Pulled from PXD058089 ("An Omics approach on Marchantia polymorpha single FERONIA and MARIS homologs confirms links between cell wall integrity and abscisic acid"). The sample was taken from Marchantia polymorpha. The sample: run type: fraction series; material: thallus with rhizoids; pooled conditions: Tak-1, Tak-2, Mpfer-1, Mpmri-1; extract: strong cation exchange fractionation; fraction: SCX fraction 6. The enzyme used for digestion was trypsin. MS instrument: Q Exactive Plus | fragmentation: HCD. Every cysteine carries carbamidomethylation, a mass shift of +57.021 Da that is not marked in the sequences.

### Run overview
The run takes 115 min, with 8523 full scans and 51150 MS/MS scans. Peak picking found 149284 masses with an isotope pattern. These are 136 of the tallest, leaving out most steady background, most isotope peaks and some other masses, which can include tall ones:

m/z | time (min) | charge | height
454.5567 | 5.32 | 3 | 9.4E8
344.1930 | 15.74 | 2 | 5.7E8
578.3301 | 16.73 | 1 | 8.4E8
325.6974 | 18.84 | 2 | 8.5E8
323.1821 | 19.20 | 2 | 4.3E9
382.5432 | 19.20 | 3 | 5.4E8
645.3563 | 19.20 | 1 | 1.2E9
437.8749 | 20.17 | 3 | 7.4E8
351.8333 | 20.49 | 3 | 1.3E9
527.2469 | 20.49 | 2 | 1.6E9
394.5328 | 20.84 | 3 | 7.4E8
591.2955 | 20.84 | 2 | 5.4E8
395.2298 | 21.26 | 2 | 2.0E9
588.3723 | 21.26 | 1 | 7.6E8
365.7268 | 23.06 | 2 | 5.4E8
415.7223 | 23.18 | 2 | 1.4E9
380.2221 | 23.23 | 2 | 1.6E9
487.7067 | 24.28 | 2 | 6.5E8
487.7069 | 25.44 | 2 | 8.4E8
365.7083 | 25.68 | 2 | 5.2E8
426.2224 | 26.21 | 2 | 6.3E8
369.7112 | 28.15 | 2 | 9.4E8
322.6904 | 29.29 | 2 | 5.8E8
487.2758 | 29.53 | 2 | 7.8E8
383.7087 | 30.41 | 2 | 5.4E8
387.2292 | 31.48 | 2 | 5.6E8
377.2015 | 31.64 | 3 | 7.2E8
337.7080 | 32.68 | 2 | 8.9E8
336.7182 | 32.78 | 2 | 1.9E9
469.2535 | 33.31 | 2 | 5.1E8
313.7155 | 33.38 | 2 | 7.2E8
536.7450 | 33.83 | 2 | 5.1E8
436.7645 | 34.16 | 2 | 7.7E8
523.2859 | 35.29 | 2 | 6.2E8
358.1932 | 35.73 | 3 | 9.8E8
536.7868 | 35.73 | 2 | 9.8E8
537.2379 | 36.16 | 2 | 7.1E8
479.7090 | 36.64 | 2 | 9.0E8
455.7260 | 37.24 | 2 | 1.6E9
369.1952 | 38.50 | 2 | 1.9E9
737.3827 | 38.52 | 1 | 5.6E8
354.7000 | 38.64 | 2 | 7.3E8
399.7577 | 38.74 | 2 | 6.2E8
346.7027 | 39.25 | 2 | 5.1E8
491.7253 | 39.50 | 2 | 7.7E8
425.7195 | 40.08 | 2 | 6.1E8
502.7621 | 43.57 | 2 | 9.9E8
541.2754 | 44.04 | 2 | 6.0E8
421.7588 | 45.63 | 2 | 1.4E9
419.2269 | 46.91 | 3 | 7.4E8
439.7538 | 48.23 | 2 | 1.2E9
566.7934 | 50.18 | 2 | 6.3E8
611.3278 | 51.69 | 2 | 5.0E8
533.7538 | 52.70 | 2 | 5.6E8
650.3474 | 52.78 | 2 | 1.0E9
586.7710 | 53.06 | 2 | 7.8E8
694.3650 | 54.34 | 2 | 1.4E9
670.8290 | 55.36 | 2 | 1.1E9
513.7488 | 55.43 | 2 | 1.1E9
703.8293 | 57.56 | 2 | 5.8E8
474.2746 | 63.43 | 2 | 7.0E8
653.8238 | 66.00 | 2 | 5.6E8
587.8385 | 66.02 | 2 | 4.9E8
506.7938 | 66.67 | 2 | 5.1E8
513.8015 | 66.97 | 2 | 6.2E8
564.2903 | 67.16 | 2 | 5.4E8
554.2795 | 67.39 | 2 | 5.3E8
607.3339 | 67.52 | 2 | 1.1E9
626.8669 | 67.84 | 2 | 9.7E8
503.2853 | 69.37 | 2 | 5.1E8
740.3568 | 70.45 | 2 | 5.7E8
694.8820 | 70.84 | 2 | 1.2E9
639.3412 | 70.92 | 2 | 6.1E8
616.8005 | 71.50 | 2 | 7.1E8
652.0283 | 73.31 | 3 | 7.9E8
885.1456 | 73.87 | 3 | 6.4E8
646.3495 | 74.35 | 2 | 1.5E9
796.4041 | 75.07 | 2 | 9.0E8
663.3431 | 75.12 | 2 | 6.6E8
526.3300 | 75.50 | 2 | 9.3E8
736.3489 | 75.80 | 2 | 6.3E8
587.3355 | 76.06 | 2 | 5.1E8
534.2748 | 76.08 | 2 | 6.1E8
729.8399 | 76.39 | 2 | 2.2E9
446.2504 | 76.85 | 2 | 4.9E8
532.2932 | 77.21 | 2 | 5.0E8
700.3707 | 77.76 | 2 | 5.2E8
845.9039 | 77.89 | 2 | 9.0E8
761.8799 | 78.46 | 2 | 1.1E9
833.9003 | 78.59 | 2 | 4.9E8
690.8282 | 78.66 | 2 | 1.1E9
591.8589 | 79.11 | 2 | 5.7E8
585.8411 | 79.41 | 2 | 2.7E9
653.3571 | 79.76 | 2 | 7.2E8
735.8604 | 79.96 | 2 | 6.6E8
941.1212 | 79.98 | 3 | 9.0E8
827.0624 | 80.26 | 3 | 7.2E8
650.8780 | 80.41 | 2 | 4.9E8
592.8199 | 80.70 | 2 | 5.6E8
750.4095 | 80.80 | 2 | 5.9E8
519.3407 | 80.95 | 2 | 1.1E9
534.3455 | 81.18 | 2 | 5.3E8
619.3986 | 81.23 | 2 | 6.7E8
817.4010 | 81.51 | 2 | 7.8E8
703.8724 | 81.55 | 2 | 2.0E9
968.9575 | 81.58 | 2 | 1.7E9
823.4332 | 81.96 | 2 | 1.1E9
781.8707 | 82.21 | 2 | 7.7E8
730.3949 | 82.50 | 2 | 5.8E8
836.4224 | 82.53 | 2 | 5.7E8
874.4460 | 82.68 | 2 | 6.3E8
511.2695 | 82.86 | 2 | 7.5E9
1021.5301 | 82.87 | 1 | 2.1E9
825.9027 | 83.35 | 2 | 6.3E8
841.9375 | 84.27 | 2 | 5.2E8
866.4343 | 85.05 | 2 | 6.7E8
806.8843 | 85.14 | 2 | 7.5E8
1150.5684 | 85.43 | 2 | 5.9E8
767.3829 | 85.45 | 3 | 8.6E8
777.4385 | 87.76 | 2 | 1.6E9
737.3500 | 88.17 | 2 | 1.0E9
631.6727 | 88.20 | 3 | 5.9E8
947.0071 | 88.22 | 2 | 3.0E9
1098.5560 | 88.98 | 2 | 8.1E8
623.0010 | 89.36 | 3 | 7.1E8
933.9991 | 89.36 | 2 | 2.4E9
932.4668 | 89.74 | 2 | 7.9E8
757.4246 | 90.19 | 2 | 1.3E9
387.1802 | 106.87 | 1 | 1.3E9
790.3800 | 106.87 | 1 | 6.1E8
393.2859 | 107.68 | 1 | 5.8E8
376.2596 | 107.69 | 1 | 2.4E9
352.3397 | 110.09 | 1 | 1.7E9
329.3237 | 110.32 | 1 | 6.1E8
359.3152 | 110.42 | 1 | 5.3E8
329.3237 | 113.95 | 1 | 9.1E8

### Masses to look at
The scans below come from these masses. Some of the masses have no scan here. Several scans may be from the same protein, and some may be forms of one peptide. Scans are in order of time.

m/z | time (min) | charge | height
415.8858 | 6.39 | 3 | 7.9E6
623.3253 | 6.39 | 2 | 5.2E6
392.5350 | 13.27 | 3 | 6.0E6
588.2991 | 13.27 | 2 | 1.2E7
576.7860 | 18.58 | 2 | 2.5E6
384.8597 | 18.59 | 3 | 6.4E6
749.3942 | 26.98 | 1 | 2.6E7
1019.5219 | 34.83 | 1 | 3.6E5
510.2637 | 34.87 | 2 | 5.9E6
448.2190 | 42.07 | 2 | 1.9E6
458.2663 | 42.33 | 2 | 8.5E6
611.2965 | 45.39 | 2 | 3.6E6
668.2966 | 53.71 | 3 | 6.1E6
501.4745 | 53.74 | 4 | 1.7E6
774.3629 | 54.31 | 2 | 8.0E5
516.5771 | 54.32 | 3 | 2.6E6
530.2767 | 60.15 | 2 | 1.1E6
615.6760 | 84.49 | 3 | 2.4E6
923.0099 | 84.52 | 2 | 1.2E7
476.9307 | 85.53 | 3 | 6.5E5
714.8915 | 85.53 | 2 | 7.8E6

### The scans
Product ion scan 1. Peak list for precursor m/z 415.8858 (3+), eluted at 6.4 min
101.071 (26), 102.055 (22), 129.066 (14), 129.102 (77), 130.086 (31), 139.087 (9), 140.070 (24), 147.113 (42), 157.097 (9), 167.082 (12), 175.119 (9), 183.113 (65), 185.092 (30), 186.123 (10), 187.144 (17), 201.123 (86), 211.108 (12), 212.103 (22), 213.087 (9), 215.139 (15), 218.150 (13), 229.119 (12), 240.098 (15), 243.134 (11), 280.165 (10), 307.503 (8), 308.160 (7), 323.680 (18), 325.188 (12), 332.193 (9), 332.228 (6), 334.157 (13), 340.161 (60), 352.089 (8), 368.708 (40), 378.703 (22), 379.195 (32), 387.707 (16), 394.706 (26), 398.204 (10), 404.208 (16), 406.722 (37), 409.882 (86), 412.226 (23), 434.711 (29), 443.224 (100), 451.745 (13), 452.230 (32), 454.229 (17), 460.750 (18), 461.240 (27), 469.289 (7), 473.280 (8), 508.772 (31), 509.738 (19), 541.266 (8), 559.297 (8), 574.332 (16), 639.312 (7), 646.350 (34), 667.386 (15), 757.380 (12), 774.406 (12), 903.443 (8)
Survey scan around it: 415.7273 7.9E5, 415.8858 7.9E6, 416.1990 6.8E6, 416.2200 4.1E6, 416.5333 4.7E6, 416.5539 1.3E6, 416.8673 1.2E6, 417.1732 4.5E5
Fragment ions: y4-H2O = 443.224, precursor-H2O³⁺ = 409.882, y2-NH3 = 201.123, y1-H2O = 129.102, y1 = 147.113, y6 = 646.350, y7-NH3²⁺ = 379.195, y8²⁺ = 452.230, y9²⁺ = 508.772, y1-NH3 = 130.086, y4 = 461.240, a1 = 101.071, y7-H2O²⁺ = 378.703, b2-H2O = 212.103, imm. E = 102.055, y6²⁺ = 323.680, b4-H2O = 454.229, internal TI-CO = 187.144, y7²⁺ = 387.707, internal TI = 215.139, y2 = 218.150, y7-NH3 = 757.380, b3-H2O = 325.188, y7 = 774.406, internal IE = 243.134, internal GK = 186.123, y3 = 332.193, b2-NH3 = 213.087, y8 = 903.443, y10²⁺ = 559.297, b10-H2O²⁺ = 541.266, b6-H2O = 639.312
Top hit: QTIEQGKENAK (99%)

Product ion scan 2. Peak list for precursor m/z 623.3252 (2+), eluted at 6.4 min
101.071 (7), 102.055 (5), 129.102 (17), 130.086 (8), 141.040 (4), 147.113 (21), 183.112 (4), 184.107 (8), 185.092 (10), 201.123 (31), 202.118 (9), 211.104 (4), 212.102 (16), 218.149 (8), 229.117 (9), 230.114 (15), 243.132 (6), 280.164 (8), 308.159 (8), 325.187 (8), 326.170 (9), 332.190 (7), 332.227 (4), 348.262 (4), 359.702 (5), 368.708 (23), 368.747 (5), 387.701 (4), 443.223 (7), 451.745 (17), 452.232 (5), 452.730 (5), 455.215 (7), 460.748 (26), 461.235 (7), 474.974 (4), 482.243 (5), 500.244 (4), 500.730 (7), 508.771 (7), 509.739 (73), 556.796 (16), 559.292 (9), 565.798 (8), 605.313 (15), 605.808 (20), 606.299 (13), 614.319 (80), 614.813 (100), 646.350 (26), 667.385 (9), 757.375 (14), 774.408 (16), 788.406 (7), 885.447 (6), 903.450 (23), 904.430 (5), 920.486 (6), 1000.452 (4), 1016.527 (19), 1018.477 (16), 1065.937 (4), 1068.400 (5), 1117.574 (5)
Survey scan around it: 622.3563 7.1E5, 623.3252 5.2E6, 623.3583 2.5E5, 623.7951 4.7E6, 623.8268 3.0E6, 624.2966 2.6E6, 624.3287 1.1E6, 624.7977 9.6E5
The same neutral mass as scan 1, at another charge and at about the same time. Recurring here: scan 1's y3, y4, y6, y7, y8, y8²⁺, y9²⁺ and y10²⁺.
Fragment ions: precursor-NH3²⁺ = 614.813, precursor-H2O²⁺ = 614.319, y2-NH3 = 201.123, y6 = 646.350, y8 = 903.450, y1 = 147.113, y9 = 1016.527, y1-H2O = 129.102, y7 = 774.408, b2-H2O = 212.102, b2 = 230.114, y7-NH3 = 757.375, b3-NH3 = 326.170, y10²⁺ = 559.292, a2 = 202.118, y1-NH3 = 130.086, b3-H2O = 325.187, y2 = 218.149, y9²⁺ = 508.771, y3 = 332.190, y4 = 461.235, y4-H2O = 443.223, a1 = 101.071, b4-NH3 = 455.215, internal IE = 243.132, y8-H2O = 885.447, y10 = 1117.574, imm. E = 102.055, y8²⁺ M+1 = 452.730, y8²⁺ = 452.232
Top hit: QTIEQGKENAK (99%)

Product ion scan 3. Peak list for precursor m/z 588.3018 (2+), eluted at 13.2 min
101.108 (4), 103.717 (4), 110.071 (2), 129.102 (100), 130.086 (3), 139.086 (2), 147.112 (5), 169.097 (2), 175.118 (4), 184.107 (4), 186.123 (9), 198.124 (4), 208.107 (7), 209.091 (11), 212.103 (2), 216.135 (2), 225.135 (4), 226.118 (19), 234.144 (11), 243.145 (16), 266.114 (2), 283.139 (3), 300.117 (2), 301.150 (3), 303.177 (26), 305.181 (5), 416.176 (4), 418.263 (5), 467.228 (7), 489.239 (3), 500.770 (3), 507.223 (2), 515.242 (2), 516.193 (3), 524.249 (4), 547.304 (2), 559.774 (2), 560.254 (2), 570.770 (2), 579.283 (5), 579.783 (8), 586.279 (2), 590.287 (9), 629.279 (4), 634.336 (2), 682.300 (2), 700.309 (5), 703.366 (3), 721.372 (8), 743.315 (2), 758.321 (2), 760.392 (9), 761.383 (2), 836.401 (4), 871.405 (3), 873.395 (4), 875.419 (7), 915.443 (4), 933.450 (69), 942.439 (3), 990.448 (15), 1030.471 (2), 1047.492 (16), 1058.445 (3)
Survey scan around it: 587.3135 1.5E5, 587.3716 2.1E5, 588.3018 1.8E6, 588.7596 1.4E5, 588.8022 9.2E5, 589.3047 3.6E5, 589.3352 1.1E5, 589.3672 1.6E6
Fragment ions: y1-H2O = 129.102, y9 = 933.450, b2-NH3 = 226.118, b2 = 243.145, y10 = 1047.492, y2 = 234.144, precursor-NH3²⁺ = 579.783, y7 = 721.372, y9²⁺ = 467.228, precursor-H2O²⁺ = 579.283, y1 = 147.112, y4 = 418.263, y3 = 305.181, a1 = 101.108, y10²⁺ = 524.249, b6 = 629.279, y8 = 836.401, y9-H2O = 915.443, b2-H2O = 225.135, internal NP-CO = 184.107, y7-H2O = 703.366, b8 = 871.405, y1-NH3 = 130.086, b9 = 942.439, internal PDSSE = 516.193, y6 = 634.336, y2-H2O = 216.135, y10-NH3 = 1030.471, b7 = 758.321, internal PDS = 300.117, internal NP = 212.103, y5 = 547.304, b10²⁺ = 515.242
Top hit: KNPDSSELASK (99%)
Likely also present: GKDDGLTADQR (2+, m/z 588.29): y1 = 175.118, b2 = 186.123, b3 = 301.150, y2 = 303.177, b4 = 416.176, y4 = 489.239, b6 = 586.279, y5 = 590.287, y7 = 760.392, b9 = 873.395, y8 = 875.419, y9 = 990.448

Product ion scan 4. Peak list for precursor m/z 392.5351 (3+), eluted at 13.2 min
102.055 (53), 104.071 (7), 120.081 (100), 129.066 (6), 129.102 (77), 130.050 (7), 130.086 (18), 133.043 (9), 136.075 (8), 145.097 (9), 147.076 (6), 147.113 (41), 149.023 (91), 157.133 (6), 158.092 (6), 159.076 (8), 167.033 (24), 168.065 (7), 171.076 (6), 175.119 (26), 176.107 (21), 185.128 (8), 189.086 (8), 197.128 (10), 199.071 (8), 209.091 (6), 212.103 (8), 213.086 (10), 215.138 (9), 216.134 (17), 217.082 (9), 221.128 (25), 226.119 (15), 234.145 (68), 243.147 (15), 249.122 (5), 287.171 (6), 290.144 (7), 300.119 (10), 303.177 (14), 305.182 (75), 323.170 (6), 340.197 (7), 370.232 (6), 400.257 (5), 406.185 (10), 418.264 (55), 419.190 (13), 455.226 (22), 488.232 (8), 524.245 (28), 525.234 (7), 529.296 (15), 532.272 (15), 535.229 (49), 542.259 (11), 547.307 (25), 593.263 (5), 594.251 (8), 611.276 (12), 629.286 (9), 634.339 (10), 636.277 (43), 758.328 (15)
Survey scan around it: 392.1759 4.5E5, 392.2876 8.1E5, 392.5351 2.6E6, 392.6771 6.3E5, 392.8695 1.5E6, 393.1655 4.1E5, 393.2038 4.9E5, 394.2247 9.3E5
Same neutral mass as scan 3, in a different charge state and at about the same time. Shared peaks include that scan's b7, y1, y2, y3, y4, y5, y6 and y10²⁺.
Fragment ions: y1-H2O = 129.102, y3 = 305.182, y2 = 234.145, y4 = 418.264, imm. E = 102.055, y1 = 147.113, y10²⁺ = 524.245, y5 = 547.307, b4 = 455.226, y1-NH3 = 130.086, y2-H2O = 216.134, y5-H2O = 529.296, b7 = 758.328, b2 = 243.147, b2-NH3 = 226.119, b6-H2O = 611.276, b5 = 542.259, internal PDS = 300.119, y6 = 634.339, b6 = 629.286, b5-NH3 = 525.234, b3 = 340.197, y3-H2O = 287.171, b3-NH3 = 323.170, y4-H2O = 400.257
Top hit: KNPDSSELASK (99%)

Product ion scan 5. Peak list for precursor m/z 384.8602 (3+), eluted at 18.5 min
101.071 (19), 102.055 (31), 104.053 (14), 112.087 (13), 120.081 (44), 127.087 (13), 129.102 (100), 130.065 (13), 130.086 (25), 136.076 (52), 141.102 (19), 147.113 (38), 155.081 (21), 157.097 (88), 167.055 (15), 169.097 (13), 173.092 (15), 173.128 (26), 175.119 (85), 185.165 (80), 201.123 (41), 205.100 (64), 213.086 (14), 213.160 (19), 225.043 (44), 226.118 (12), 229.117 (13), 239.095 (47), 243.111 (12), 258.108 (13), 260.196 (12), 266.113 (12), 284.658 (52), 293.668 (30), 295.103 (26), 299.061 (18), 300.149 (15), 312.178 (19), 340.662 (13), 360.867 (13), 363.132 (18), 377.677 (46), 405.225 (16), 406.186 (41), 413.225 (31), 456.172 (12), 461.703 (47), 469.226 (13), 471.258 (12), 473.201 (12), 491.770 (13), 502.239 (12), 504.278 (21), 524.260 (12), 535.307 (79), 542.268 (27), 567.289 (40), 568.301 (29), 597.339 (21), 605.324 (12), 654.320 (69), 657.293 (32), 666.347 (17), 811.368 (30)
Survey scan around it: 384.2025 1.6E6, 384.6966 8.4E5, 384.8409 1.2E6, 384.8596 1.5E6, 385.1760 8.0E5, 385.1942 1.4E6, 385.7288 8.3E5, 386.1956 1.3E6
Fragment ions: y1 = 175.119, a2 = 185.165, y8-H2O²⁺ = 461.703, y6²⁺ = 377.677, y7²⁺ = 406.186, y5 = 657.293, imm. E = 102.055, y3 = 413.225, y7 = 811.368, y4 = 542.268, y2 = 312.178, b2 = 213.160, imm. R-NH3 = 112.087, y4-H2O = 524.260
Top hit: IVEGPDETHR (99%)

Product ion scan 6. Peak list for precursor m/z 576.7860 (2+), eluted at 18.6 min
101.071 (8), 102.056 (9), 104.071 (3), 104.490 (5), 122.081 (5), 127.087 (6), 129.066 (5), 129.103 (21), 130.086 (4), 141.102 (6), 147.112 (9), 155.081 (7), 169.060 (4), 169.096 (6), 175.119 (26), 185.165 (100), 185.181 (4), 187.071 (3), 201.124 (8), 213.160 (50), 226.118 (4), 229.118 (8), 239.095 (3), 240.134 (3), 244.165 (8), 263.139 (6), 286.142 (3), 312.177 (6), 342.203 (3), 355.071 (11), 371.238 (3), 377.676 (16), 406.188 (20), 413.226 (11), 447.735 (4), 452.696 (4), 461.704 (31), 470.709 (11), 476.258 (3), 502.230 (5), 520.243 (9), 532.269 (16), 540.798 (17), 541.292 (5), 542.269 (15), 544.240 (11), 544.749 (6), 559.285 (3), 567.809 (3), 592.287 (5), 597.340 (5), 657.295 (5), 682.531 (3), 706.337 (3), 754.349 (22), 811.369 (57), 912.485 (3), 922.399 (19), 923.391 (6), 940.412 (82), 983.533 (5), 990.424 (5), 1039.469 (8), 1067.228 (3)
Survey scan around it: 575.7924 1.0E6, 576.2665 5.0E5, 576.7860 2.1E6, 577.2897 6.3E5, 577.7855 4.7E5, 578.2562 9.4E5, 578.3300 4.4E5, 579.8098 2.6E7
The same neutral mass as scan 5, in a different charge state and at about the same time. Shared peaks include scan 5's y1, y2, y3, y4, y5, y6²⁺, y7 and y7²⁺.
Fragment ions: a2 = 185.165, y8 = 940.412, y7 = 811.369, b2 = 213.160, y8-H2O²⁺ = 461.704, y1 = 175.119, y6 = 754.349, y7²⁺ = 406.188, y8-H2O = 922.399, y6²⁺ = 377.676, y4 = 542.269, y8²⁺ = 470.709, y3 = 413.226, y9²⁺ = 520.243, imm. E = 102.056, internal VE = 229.118, internal VE-CO = 201.124, internal GP = 155.081, internal GP-CO = 127.087, y8-NH3 = 923.391, y2 = 312.177, y5 = 657.295, internal EG-H2O = 169.060, b3 = 342.203, internal VEG = 286.142, internal EG = 187.071
Top hit: IVEGPDETHR (99%)

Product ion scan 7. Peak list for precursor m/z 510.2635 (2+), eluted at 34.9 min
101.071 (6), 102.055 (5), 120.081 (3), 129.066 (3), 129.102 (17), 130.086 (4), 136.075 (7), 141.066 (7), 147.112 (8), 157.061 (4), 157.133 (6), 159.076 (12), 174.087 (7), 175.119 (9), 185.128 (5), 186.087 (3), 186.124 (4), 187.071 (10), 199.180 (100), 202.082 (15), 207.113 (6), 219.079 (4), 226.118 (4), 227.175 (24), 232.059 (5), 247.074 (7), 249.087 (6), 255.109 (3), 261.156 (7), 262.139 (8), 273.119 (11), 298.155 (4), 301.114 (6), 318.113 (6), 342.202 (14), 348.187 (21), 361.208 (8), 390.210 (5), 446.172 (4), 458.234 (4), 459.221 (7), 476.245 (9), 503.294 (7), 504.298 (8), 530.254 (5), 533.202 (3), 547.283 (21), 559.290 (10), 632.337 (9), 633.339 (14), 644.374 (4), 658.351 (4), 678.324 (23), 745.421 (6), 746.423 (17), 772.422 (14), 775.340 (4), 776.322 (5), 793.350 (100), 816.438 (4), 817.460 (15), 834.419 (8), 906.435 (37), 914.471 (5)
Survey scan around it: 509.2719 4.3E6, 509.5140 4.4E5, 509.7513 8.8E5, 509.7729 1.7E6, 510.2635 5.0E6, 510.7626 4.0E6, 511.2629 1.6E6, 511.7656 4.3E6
Fragment ions: y7 = 793.350, a2 = 199.180, y8 = 906.435, b2 = 227.175, y6 = 678.324, y5 = 547.283, y3 = 348.187, y1-H2O = 129.102, internal SN = 202.082, b3 = 342.202, y4 = 476.245, y1 = 147.112, y4-NH3 = 459.221, y2 = 261.156, internal DM = 247.074, internal SN-CO = 174.087, internal DMA = 318.113, imm. Q = 101.071, y7-NH3 = 776.322, y5-NH3 = 530.254, y1-NH3 = 130.086, y4-H2O = 458.234, internal DM-CO = 219.079, internal DMAQ = 446.172, y7-H2O = 775.340
Top hit: ILDMAQSNK (99%)

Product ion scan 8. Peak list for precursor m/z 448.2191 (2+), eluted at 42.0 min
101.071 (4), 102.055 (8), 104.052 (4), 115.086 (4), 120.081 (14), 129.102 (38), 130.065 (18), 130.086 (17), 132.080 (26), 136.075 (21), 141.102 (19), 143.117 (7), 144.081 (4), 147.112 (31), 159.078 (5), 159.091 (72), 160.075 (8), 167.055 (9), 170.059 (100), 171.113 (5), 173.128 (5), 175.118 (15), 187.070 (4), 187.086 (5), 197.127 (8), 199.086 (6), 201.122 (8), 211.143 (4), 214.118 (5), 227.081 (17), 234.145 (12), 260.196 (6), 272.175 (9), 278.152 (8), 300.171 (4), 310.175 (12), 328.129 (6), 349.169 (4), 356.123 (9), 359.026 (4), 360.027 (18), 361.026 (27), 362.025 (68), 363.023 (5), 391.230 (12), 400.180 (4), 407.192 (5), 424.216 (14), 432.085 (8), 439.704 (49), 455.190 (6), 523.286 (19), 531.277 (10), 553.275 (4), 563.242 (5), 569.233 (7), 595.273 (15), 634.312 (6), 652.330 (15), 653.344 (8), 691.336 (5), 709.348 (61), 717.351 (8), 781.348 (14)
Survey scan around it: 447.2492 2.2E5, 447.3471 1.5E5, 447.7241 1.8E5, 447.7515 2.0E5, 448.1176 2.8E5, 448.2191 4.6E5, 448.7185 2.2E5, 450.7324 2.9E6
Fragment ions: imm. W = 159.091, y6 = 709.348, precursor-NH3²⁺ = 439.704, y1-H2O = 129.102, y1 = 147.112, imm. Y = 136.075, y4 = 523.286, y1-NH3 = 130.086, y5 = 652.330, y3 = 424.216, y2 = 310.175, imm. E = 102.055, b5-NH3 = 569.233, y5-H2O = 634.312, y6-H2O = 691.336, y3-NH3 = 407.192, internal GEVN = 400.180
Top hit: WGEVNYK (99%)

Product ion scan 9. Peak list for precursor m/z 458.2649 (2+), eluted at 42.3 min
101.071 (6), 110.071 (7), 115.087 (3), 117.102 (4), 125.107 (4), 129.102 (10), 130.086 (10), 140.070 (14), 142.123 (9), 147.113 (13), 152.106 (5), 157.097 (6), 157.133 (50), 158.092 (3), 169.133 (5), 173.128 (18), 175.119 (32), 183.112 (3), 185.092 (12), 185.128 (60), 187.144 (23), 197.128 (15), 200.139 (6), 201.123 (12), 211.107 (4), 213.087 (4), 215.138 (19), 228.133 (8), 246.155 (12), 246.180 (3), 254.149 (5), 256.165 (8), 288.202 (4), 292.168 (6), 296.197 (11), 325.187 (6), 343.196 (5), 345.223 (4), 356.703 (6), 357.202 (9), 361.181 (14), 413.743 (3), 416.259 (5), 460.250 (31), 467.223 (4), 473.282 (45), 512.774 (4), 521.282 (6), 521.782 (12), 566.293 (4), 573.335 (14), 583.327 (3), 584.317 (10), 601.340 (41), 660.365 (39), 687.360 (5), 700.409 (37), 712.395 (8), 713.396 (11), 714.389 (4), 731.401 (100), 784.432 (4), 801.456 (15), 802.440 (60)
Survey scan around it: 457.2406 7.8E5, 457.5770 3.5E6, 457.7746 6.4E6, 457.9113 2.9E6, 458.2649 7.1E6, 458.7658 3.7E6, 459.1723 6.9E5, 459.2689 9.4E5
Fragment ions: y7 = 731.401, b2 = 185.128, y8 = 802.440, a2 = 157.133, y6 = 660.365, y1 = 175.119, y4 = 460.250, internal SL-CO = 173.128, y3 = 361.181, y5 = 573.335, internal SL = 201.123, y7-H2O = 713.396, y7-H2O²⁺ = 357.202, b3 = 256.165, b4-H2O = 325.187, b4 = 343.196, y8-H2O = 784.432, internal SL-H2O = 183.112, y1-NH3 = 158.092
Top hit: IAASLVADR (99%)
Likely also present: LTVQGAGLR (2+, m/z 457.77): b2 = 215.138, y2 = 288.202, y3 = 345.223, y4 = 416.259, y5 = 473.282, y6 = 601.340, y7 = 700.409, y8 = 801.456

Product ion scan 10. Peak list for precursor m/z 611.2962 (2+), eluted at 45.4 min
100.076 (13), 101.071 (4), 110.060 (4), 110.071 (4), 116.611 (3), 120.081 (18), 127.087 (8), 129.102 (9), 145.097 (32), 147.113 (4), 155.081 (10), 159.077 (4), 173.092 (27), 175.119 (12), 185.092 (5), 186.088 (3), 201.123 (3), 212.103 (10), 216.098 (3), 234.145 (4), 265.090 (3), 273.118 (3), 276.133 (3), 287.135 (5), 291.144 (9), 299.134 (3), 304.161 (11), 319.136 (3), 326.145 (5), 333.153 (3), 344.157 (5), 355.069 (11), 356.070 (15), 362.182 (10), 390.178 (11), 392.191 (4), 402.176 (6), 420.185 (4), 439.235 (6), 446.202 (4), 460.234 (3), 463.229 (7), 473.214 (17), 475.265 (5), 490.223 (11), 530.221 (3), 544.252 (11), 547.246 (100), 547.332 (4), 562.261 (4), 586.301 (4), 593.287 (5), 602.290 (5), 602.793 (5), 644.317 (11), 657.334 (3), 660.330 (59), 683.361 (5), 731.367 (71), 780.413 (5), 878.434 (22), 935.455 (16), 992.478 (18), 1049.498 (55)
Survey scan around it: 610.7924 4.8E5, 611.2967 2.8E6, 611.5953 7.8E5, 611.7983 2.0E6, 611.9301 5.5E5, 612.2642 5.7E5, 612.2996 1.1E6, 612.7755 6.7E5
Fragment ions: y5 = 547.246, y7 = 731.367, y6 = 660.330, y11 = 1049.498, a2 = 145.097, b2 = 173.092, y8 = 878.434, imm. F = 120.081, y10 = 992.478, b6-H2O = 473.214, y9 = 935.455, y1 = 175.119, b7-H2O = 544.252, y4 = 490.223, y2 = 304.161, b3-H2O = 212.103, b2-H2O = 155.081, precursor-H2O²⁺ M+1 = 602.793, b5-H2O = 326.145, precursor-H2O²⁺ = 602.290, b5 = 344.157, b4 = 287.135, internal TG = 159.077, b7 = 562.261, internal GGFA = 333.153, b8-H2O = 657.334, y5-NH3 = 530.221, internal TGG = 216.098, internal GFA = 276.133, internal TGGG = 273.118
Top hit: ATGGGFAIGGEER (99%)

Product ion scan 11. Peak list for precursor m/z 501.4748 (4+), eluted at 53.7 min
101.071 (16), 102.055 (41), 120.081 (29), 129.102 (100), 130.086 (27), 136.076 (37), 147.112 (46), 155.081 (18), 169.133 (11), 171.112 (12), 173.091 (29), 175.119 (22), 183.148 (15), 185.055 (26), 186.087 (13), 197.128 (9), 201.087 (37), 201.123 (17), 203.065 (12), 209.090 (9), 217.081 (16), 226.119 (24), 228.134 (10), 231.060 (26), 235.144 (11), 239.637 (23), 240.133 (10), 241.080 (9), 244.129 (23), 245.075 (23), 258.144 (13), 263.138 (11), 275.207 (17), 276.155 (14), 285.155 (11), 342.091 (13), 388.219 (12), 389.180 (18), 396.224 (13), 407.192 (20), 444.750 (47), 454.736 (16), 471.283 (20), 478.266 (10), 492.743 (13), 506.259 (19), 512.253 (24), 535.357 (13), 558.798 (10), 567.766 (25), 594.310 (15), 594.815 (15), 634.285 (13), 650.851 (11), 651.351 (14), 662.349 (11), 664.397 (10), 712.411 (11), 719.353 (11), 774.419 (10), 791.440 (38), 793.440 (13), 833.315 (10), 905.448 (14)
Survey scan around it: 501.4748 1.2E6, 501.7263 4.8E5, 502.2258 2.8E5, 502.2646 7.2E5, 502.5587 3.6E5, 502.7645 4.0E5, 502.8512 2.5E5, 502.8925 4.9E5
Fragment ions: y1-H2O = 129.102, y1 = 147.112, imm. E = 102.055, imm. Y = 136.076, imm. F = 120.081, y1-NH3 = 130.086, y9-H2O²⁺ = 567.766, y8²⁺ = 512.253, b2-H2O = 226.119, b2 = 244.129, b3 = 407.192, b4 = 506.259, b3-H2O = 389.180, y2 = 275.207, y7²⁺ = 454.736, y4 = 535.357, y10²⁺ = 634.285, y6 = 793.440, y6-H2O²⁺ = 388.219, a4 = 478.266, y5 = 664.397
Top hit: DKYVDDDEDDEEFLKK (99%)

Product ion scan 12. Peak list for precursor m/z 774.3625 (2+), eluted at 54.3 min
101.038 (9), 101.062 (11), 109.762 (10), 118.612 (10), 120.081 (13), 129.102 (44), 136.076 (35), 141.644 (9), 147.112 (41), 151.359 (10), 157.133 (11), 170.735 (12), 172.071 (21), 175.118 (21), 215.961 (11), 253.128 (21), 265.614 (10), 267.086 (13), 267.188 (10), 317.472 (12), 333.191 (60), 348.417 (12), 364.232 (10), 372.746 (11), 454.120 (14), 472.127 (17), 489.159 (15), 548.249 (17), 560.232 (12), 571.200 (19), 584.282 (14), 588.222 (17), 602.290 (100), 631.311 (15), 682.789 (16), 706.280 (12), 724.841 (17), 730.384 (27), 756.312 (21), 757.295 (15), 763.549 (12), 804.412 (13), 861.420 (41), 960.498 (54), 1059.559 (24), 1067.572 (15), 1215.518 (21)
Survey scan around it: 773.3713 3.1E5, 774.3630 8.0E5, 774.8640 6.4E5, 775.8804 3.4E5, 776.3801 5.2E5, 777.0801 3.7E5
Fragment ions: y5 = 602.290, y2 = 333.191, y8 = 960.498, y1-H2O = 129.102, y1 = 147.112, y7 = 861.420, y6 = 730.384, y9 = 1059.559, b12 = 1215.518, b2 = 172.071, b6-NH3 = 571.200, b6 = 588.222, b5-NH3 = 472.127, y11²⁺ = 631.311, b5 = 489.159, y5-H2O = 584.282, a6 = 560.232
Top hit: GNDSDVVMKPGDWK (99%)

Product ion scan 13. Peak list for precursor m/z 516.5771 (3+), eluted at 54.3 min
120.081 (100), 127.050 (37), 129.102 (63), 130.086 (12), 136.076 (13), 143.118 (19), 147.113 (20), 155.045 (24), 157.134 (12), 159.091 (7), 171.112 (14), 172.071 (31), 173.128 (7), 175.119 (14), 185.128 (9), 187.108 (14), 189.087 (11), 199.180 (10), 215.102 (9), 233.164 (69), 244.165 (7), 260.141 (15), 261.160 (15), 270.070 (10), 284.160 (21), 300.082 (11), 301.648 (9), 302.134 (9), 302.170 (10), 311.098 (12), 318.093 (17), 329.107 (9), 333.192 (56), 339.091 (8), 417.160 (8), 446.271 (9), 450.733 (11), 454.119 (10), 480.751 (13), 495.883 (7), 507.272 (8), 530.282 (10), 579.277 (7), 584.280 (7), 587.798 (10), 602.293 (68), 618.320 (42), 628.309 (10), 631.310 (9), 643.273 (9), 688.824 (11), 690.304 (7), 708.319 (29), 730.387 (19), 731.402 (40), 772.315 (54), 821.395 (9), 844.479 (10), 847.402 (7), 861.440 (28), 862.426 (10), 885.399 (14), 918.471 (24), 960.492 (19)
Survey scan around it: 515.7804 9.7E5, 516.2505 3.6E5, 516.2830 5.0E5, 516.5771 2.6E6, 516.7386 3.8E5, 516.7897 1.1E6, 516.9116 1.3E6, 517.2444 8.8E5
Same neutral mass as scan 12, in a different charge state and at about the same time. Recurring here: that scan's b2, y1, y2, y5, y6, y8 and y11²⁺.
Fragment ions: y5 = 602.293, y1-H2O = 129.102, y2 = 333.192, b2 = 172.071, b2-NH3 = 155.045, y1 = 147.113, y6 = 730.387, y8 = 960.492, internal DSD = 318.093, y8²⁺ = 480.751, y1-NH3 = 130.086, y12²⁺ = 688.824, internal DSD-H2O = 300.082, y9²⁺ = 530.282, y10²⁺ = 587.798, b3-NH3 = 270.070, internal SDV = 302.134, y5²⁺ = 301.648, y11²⁺ = 631.310, internal DSDV = 417.160, y5-H2O = 584.280, imm. W = 159.091
Top hit: GNDSDVVMKPGDWK (99%)
Likely also present: STIIGDSLAR (2+, m/z 516.79): y1 = 175.119, b2 = 189.087, b3 = 302.170, y4 = 446.271, y6 = 618.320, y7 = 731.402

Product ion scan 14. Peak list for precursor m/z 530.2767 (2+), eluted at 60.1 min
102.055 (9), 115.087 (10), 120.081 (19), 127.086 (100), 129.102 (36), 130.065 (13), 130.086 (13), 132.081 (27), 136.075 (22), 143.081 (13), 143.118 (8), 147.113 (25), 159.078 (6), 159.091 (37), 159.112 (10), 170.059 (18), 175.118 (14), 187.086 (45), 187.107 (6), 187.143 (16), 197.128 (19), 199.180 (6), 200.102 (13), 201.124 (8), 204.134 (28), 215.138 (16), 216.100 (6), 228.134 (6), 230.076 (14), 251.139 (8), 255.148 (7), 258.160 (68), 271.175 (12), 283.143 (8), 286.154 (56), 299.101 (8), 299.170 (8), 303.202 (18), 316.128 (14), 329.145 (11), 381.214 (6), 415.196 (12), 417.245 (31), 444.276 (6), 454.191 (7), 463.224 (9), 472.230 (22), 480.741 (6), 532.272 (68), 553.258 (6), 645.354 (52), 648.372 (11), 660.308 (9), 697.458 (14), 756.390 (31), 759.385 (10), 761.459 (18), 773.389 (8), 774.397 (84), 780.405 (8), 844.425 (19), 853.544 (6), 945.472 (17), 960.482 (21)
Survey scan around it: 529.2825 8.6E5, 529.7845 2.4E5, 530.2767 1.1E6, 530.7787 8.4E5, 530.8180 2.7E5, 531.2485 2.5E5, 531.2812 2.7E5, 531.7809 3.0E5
Fragment ions: y6 = 774.397, y4 = 532.272, a2 = 258.160, b2 = 286.154, y5 = 645.354, y6-H2O = 756.390, y3 = 417.245, y1 = 175.118, y2-NH3 = 271.175, b3 = 415.196, a1 = 102.055
Top hit: ERELDELR (55%); anything else (45%)

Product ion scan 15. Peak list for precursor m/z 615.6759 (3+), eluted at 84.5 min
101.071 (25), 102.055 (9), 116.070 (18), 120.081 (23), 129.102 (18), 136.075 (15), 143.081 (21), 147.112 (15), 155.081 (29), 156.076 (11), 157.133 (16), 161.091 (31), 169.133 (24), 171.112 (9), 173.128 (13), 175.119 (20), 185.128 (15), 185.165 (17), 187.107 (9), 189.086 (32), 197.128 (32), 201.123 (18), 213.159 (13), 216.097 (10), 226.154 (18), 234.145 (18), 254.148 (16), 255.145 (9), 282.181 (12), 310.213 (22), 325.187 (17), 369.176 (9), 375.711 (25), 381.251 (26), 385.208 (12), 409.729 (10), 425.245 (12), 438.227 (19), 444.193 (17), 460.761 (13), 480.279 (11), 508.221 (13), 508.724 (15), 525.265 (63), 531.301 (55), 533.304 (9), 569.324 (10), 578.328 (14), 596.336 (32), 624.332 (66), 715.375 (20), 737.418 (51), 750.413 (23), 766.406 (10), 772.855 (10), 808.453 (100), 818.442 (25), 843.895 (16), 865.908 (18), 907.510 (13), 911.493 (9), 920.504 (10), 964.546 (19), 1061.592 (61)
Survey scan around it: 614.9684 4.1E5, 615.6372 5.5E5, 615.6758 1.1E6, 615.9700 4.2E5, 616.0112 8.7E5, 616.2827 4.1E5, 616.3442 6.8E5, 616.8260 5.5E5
Fragment ions: y8 = 808.453, y6 = 624.332, y5 = 525.265, y11 = 1061.592, y11²⁺ = 531.301, y7 = 737.418, b2 = 189.086, internal PV = 197.128, internal PVLASQ = 596.336, a2 = 161.091, internal PG = 155.081, internal PVLA = 381.251, imm. Q = 101.071, internal PV-CO = 169.133, imm. F = 120.081, internal PVL = 310.213, y4 = 438.227, y10 = 964.546, y1-H2O = 129.102, y2 = 234.145, internal PGVA = 325.187, internal VL-CO = 185.165, internal PGV = 254.148, internal LA-CO = 157.133, y1 = 147.112, internal LA = 185.128, internal VL = 213.159, y9 = 907.510, b4 = 385.208, b5-H2O = 480.279, b6 = 569.324, internal SQ = 216.097, b8-H2O = 766.406, internal VA = 171.112, internal VS = 187.107
Top hit: STPVLASQPGVALVSGFSK (99%)

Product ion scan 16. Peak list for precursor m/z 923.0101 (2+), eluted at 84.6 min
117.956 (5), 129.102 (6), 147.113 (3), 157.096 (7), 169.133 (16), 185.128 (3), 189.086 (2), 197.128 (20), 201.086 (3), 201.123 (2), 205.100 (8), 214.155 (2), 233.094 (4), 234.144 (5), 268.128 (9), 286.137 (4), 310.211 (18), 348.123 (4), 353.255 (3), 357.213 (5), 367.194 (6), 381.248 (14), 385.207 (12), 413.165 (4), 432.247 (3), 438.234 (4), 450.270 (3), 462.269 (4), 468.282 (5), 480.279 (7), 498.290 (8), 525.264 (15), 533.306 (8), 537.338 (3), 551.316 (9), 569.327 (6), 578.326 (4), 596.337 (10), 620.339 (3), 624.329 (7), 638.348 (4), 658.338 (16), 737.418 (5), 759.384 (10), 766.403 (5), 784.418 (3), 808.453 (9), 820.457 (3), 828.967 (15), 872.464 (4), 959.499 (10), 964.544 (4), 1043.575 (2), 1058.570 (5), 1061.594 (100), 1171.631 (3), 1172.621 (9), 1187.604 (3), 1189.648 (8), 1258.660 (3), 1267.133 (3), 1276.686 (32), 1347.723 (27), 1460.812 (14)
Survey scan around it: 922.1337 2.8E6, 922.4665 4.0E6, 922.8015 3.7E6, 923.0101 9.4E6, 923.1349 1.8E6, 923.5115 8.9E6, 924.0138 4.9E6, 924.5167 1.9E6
The same neutral mass as scan 15, at another charge and at about the same time. Recurring here: that scan's y2, y4, y5, y6, y7, y8, y10 and y11.
Fragment ions: y11 = 1061.594, y13 = 1276.686, y14 = 1347.723, internal PV = 197.128, internal PVL = 310.211, internal PV-CO = 169.133, y17²⁺ = 828.967, y5 = 525.264, internal PVLA = 381.248, y15 = 1460.812, b4 = 385.207, internal PVLASQ = 596.337, y8 = 808.453, y12-NH3 = 1172.621, b6-H2O = 551.316, b3-H2O = 268.128, y12 = 1189.648, b5 = 498.290, b5-H2O = 480.279, y6 = 624.329, internal GV = 157.096, b6 = 569.327, y1-H2O = 129.102, b4-H2O = 367.194, y7 = 737.418, b8-H2O = 766.403, a4 = 357.213, y2 = 234.144, internal PVLAS = 468.282, y10 = 964.544, b3 = 286.137, b7-H2O = 638.348, y4 = 438.234, internal PGVALV = 537.338, y1 = 147.113, b8 = 784.418, y17-NH3²⁺ = 820.457, internal LA = 185.128, b2 = 189.086
Top hit: STPVLASQPGVALVSGFSK (99%)
Likely also present: TMDSTSLSAEKLELAEVSLTPEGEVK (3+, m/z 922.13): b2 = 233.094, b3 = 348.123, y4 = 432.247, y6 = 658.338, y7 = 759.384, y8 = 872.464, y9 = 959.499, y10 = 1058.570

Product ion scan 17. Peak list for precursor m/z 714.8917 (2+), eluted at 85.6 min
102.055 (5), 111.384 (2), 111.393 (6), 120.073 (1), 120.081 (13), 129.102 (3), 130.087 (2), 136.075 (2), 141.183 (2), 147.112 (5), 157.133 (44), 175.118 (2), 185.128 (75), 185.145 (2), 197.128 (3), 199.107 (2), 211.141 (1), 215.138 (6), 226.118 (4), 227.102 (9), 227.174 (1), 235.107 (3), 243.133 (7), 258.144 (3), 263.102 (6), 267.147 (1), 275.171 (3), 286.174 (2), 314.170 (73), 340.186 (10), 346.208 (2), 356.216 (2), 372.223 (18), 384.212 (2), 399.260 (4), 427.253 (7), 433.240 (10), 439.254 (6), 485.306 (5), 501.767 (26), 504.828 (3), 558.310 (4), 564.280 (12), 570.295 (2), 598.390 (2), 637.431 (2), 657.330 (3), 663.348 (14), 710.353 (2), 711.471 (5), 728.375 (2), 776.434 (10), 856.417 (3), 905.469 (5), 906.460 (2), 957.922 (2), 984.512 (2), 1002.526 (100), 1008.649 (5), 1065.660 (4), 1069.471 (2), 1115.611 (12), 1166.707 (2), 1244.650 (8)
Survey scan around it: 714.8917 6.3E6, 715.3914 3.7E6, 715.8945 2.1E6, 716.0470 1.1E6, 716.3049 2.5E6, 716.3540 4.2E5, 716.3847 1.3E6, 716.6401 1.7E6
Fragment ions: y9 = 1002.526, b2 = 185.128, b3 = 314.170, a2 = 157.133, y9²⁺ = 501.767, y6 = 663.348, y5 = 564.280, y10 = 1115.611, y7 = 776.434, internal ELP = 340.186, y4 = 433.240, internal PE = 227.102, y11 = 1244.650, b4 = 427.253, internal LE = 243.133, internal LE-CO = 215.138, internal PEIV = 439.254, y8 = 905.469, y1 = 147.112, imm. E = 102.055, y10²⁺ = 558.310, a4 = 399.260, y2-NH3 = 258.144, y2 = 275.171, internal PEIVMS = 657.330, y1-H2O = 129.102, internal PE-CO = 199.107, y3 = 346.208, y1-NH3 = 130.087, internal PEIVM = 570.295, a3 = 286.174, internal LEL = 356.216, y9-H2O = 984.512
Top hit: ALELPEIVMSAQK (99%)

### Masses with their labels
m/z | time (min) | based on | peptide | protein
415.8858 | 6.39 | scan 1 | QTIEQGKENAK | Uncharacterized protein (A0AAF6B6T0)
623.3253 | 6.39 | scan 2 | QTIEQGKENAK | Uncharacterized protein (A0AAF6B6T0)
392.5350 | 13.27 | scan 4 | KNPDSSELASK | Uncharacterized protein (A0AAF6B6T0)
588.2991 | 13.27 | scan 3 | KNPDSSELASK | Uncharacterized protein (A0AAF6B6T0)
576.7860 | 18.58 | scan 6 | IVEGPDETHR | Uncharacterized protein (A0AAF6B6T0)
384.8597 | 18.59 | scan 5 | IVEGPDETHR | Uncharacterized protein (A0AAF6B6T0)
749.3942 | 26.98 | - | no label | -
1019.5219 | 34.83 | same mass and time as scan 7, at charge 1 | ILDMAQSNK | Uncharacterized protein (A0AAF6B6T0)
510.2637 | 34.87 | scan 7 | ILDMAQSNK | Uncharacterized protein (A0AAF6B6T0)
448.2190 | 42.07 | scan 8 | WGEVNYK | Uncharacterized protein (A0AAF6B6T0)
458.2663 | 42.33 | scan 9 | IAASLVADR | Uncharacterized protein (A0AAF6B6T0)
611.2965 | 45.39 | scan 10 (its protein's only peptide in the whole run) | ATGGGFAIGGEER | amino-acid N-acetyltransferase (A0AAF6B9E6) (rests on one peptide)
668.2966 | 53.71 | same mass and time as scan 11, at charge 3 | DKYVDDDEDDEEFLKK | RanBP2-type domain-containing protein (A0A176W657)
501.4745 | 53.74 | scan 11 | DKYVDDDEDDEEFLKK | RanBP2-type domain-containing protein (A0A176W657)
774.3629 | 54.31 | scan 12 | GNDSDVVMKPGDWK | RanBP2-type domain-containing protein (A0A176W657)
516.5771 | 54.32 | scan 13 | GNDSDVVMKPGDWK | RanBP2-type domain-containing protein (A0A176W657)
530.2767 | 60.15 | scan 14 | ERELDELR (uncertain) | RanBP2-type domain-containing protein (A0A176W657), if the peptide is right
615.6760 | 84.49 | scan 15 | STPVLASQPGVALVSGFSK | Uncharacterized protein (A0AAF6B6T0)
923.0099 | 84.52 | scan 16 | STPVLASQPGVALVSGFSK | Uncharacterized protein (A0AAF6B6T0)
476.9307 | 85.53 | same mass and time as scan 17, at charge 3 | ALELPEIVMSAQK | Uncharacterized protein (A0AAF6B6T0)
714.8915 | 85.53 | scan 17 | ALELPEIVMSAQK | Uncharacterized protein (A0AAF6B6T0)

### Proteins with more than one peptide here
- Scans 1, 2, 3, 4, 5, 6, 7, 8, 9, 15, 16 and 17: 8 peptides of Uncharacterized protein (Mp_4g05880, A0AAF6B6T0). These scans cover residues 173-182, 192-202, 212-222, 263-271, 396-415, 577-585 and 642-660 of its 695 residues.
- Scans 11, 12 and 13: 2 peptides of RanBP2-type domain-containing protein (AXG93_115s1750, A0A176W657). These scans cover residues 476-489 and 690-705 of its 851 residues. Scan 14 may belong here too.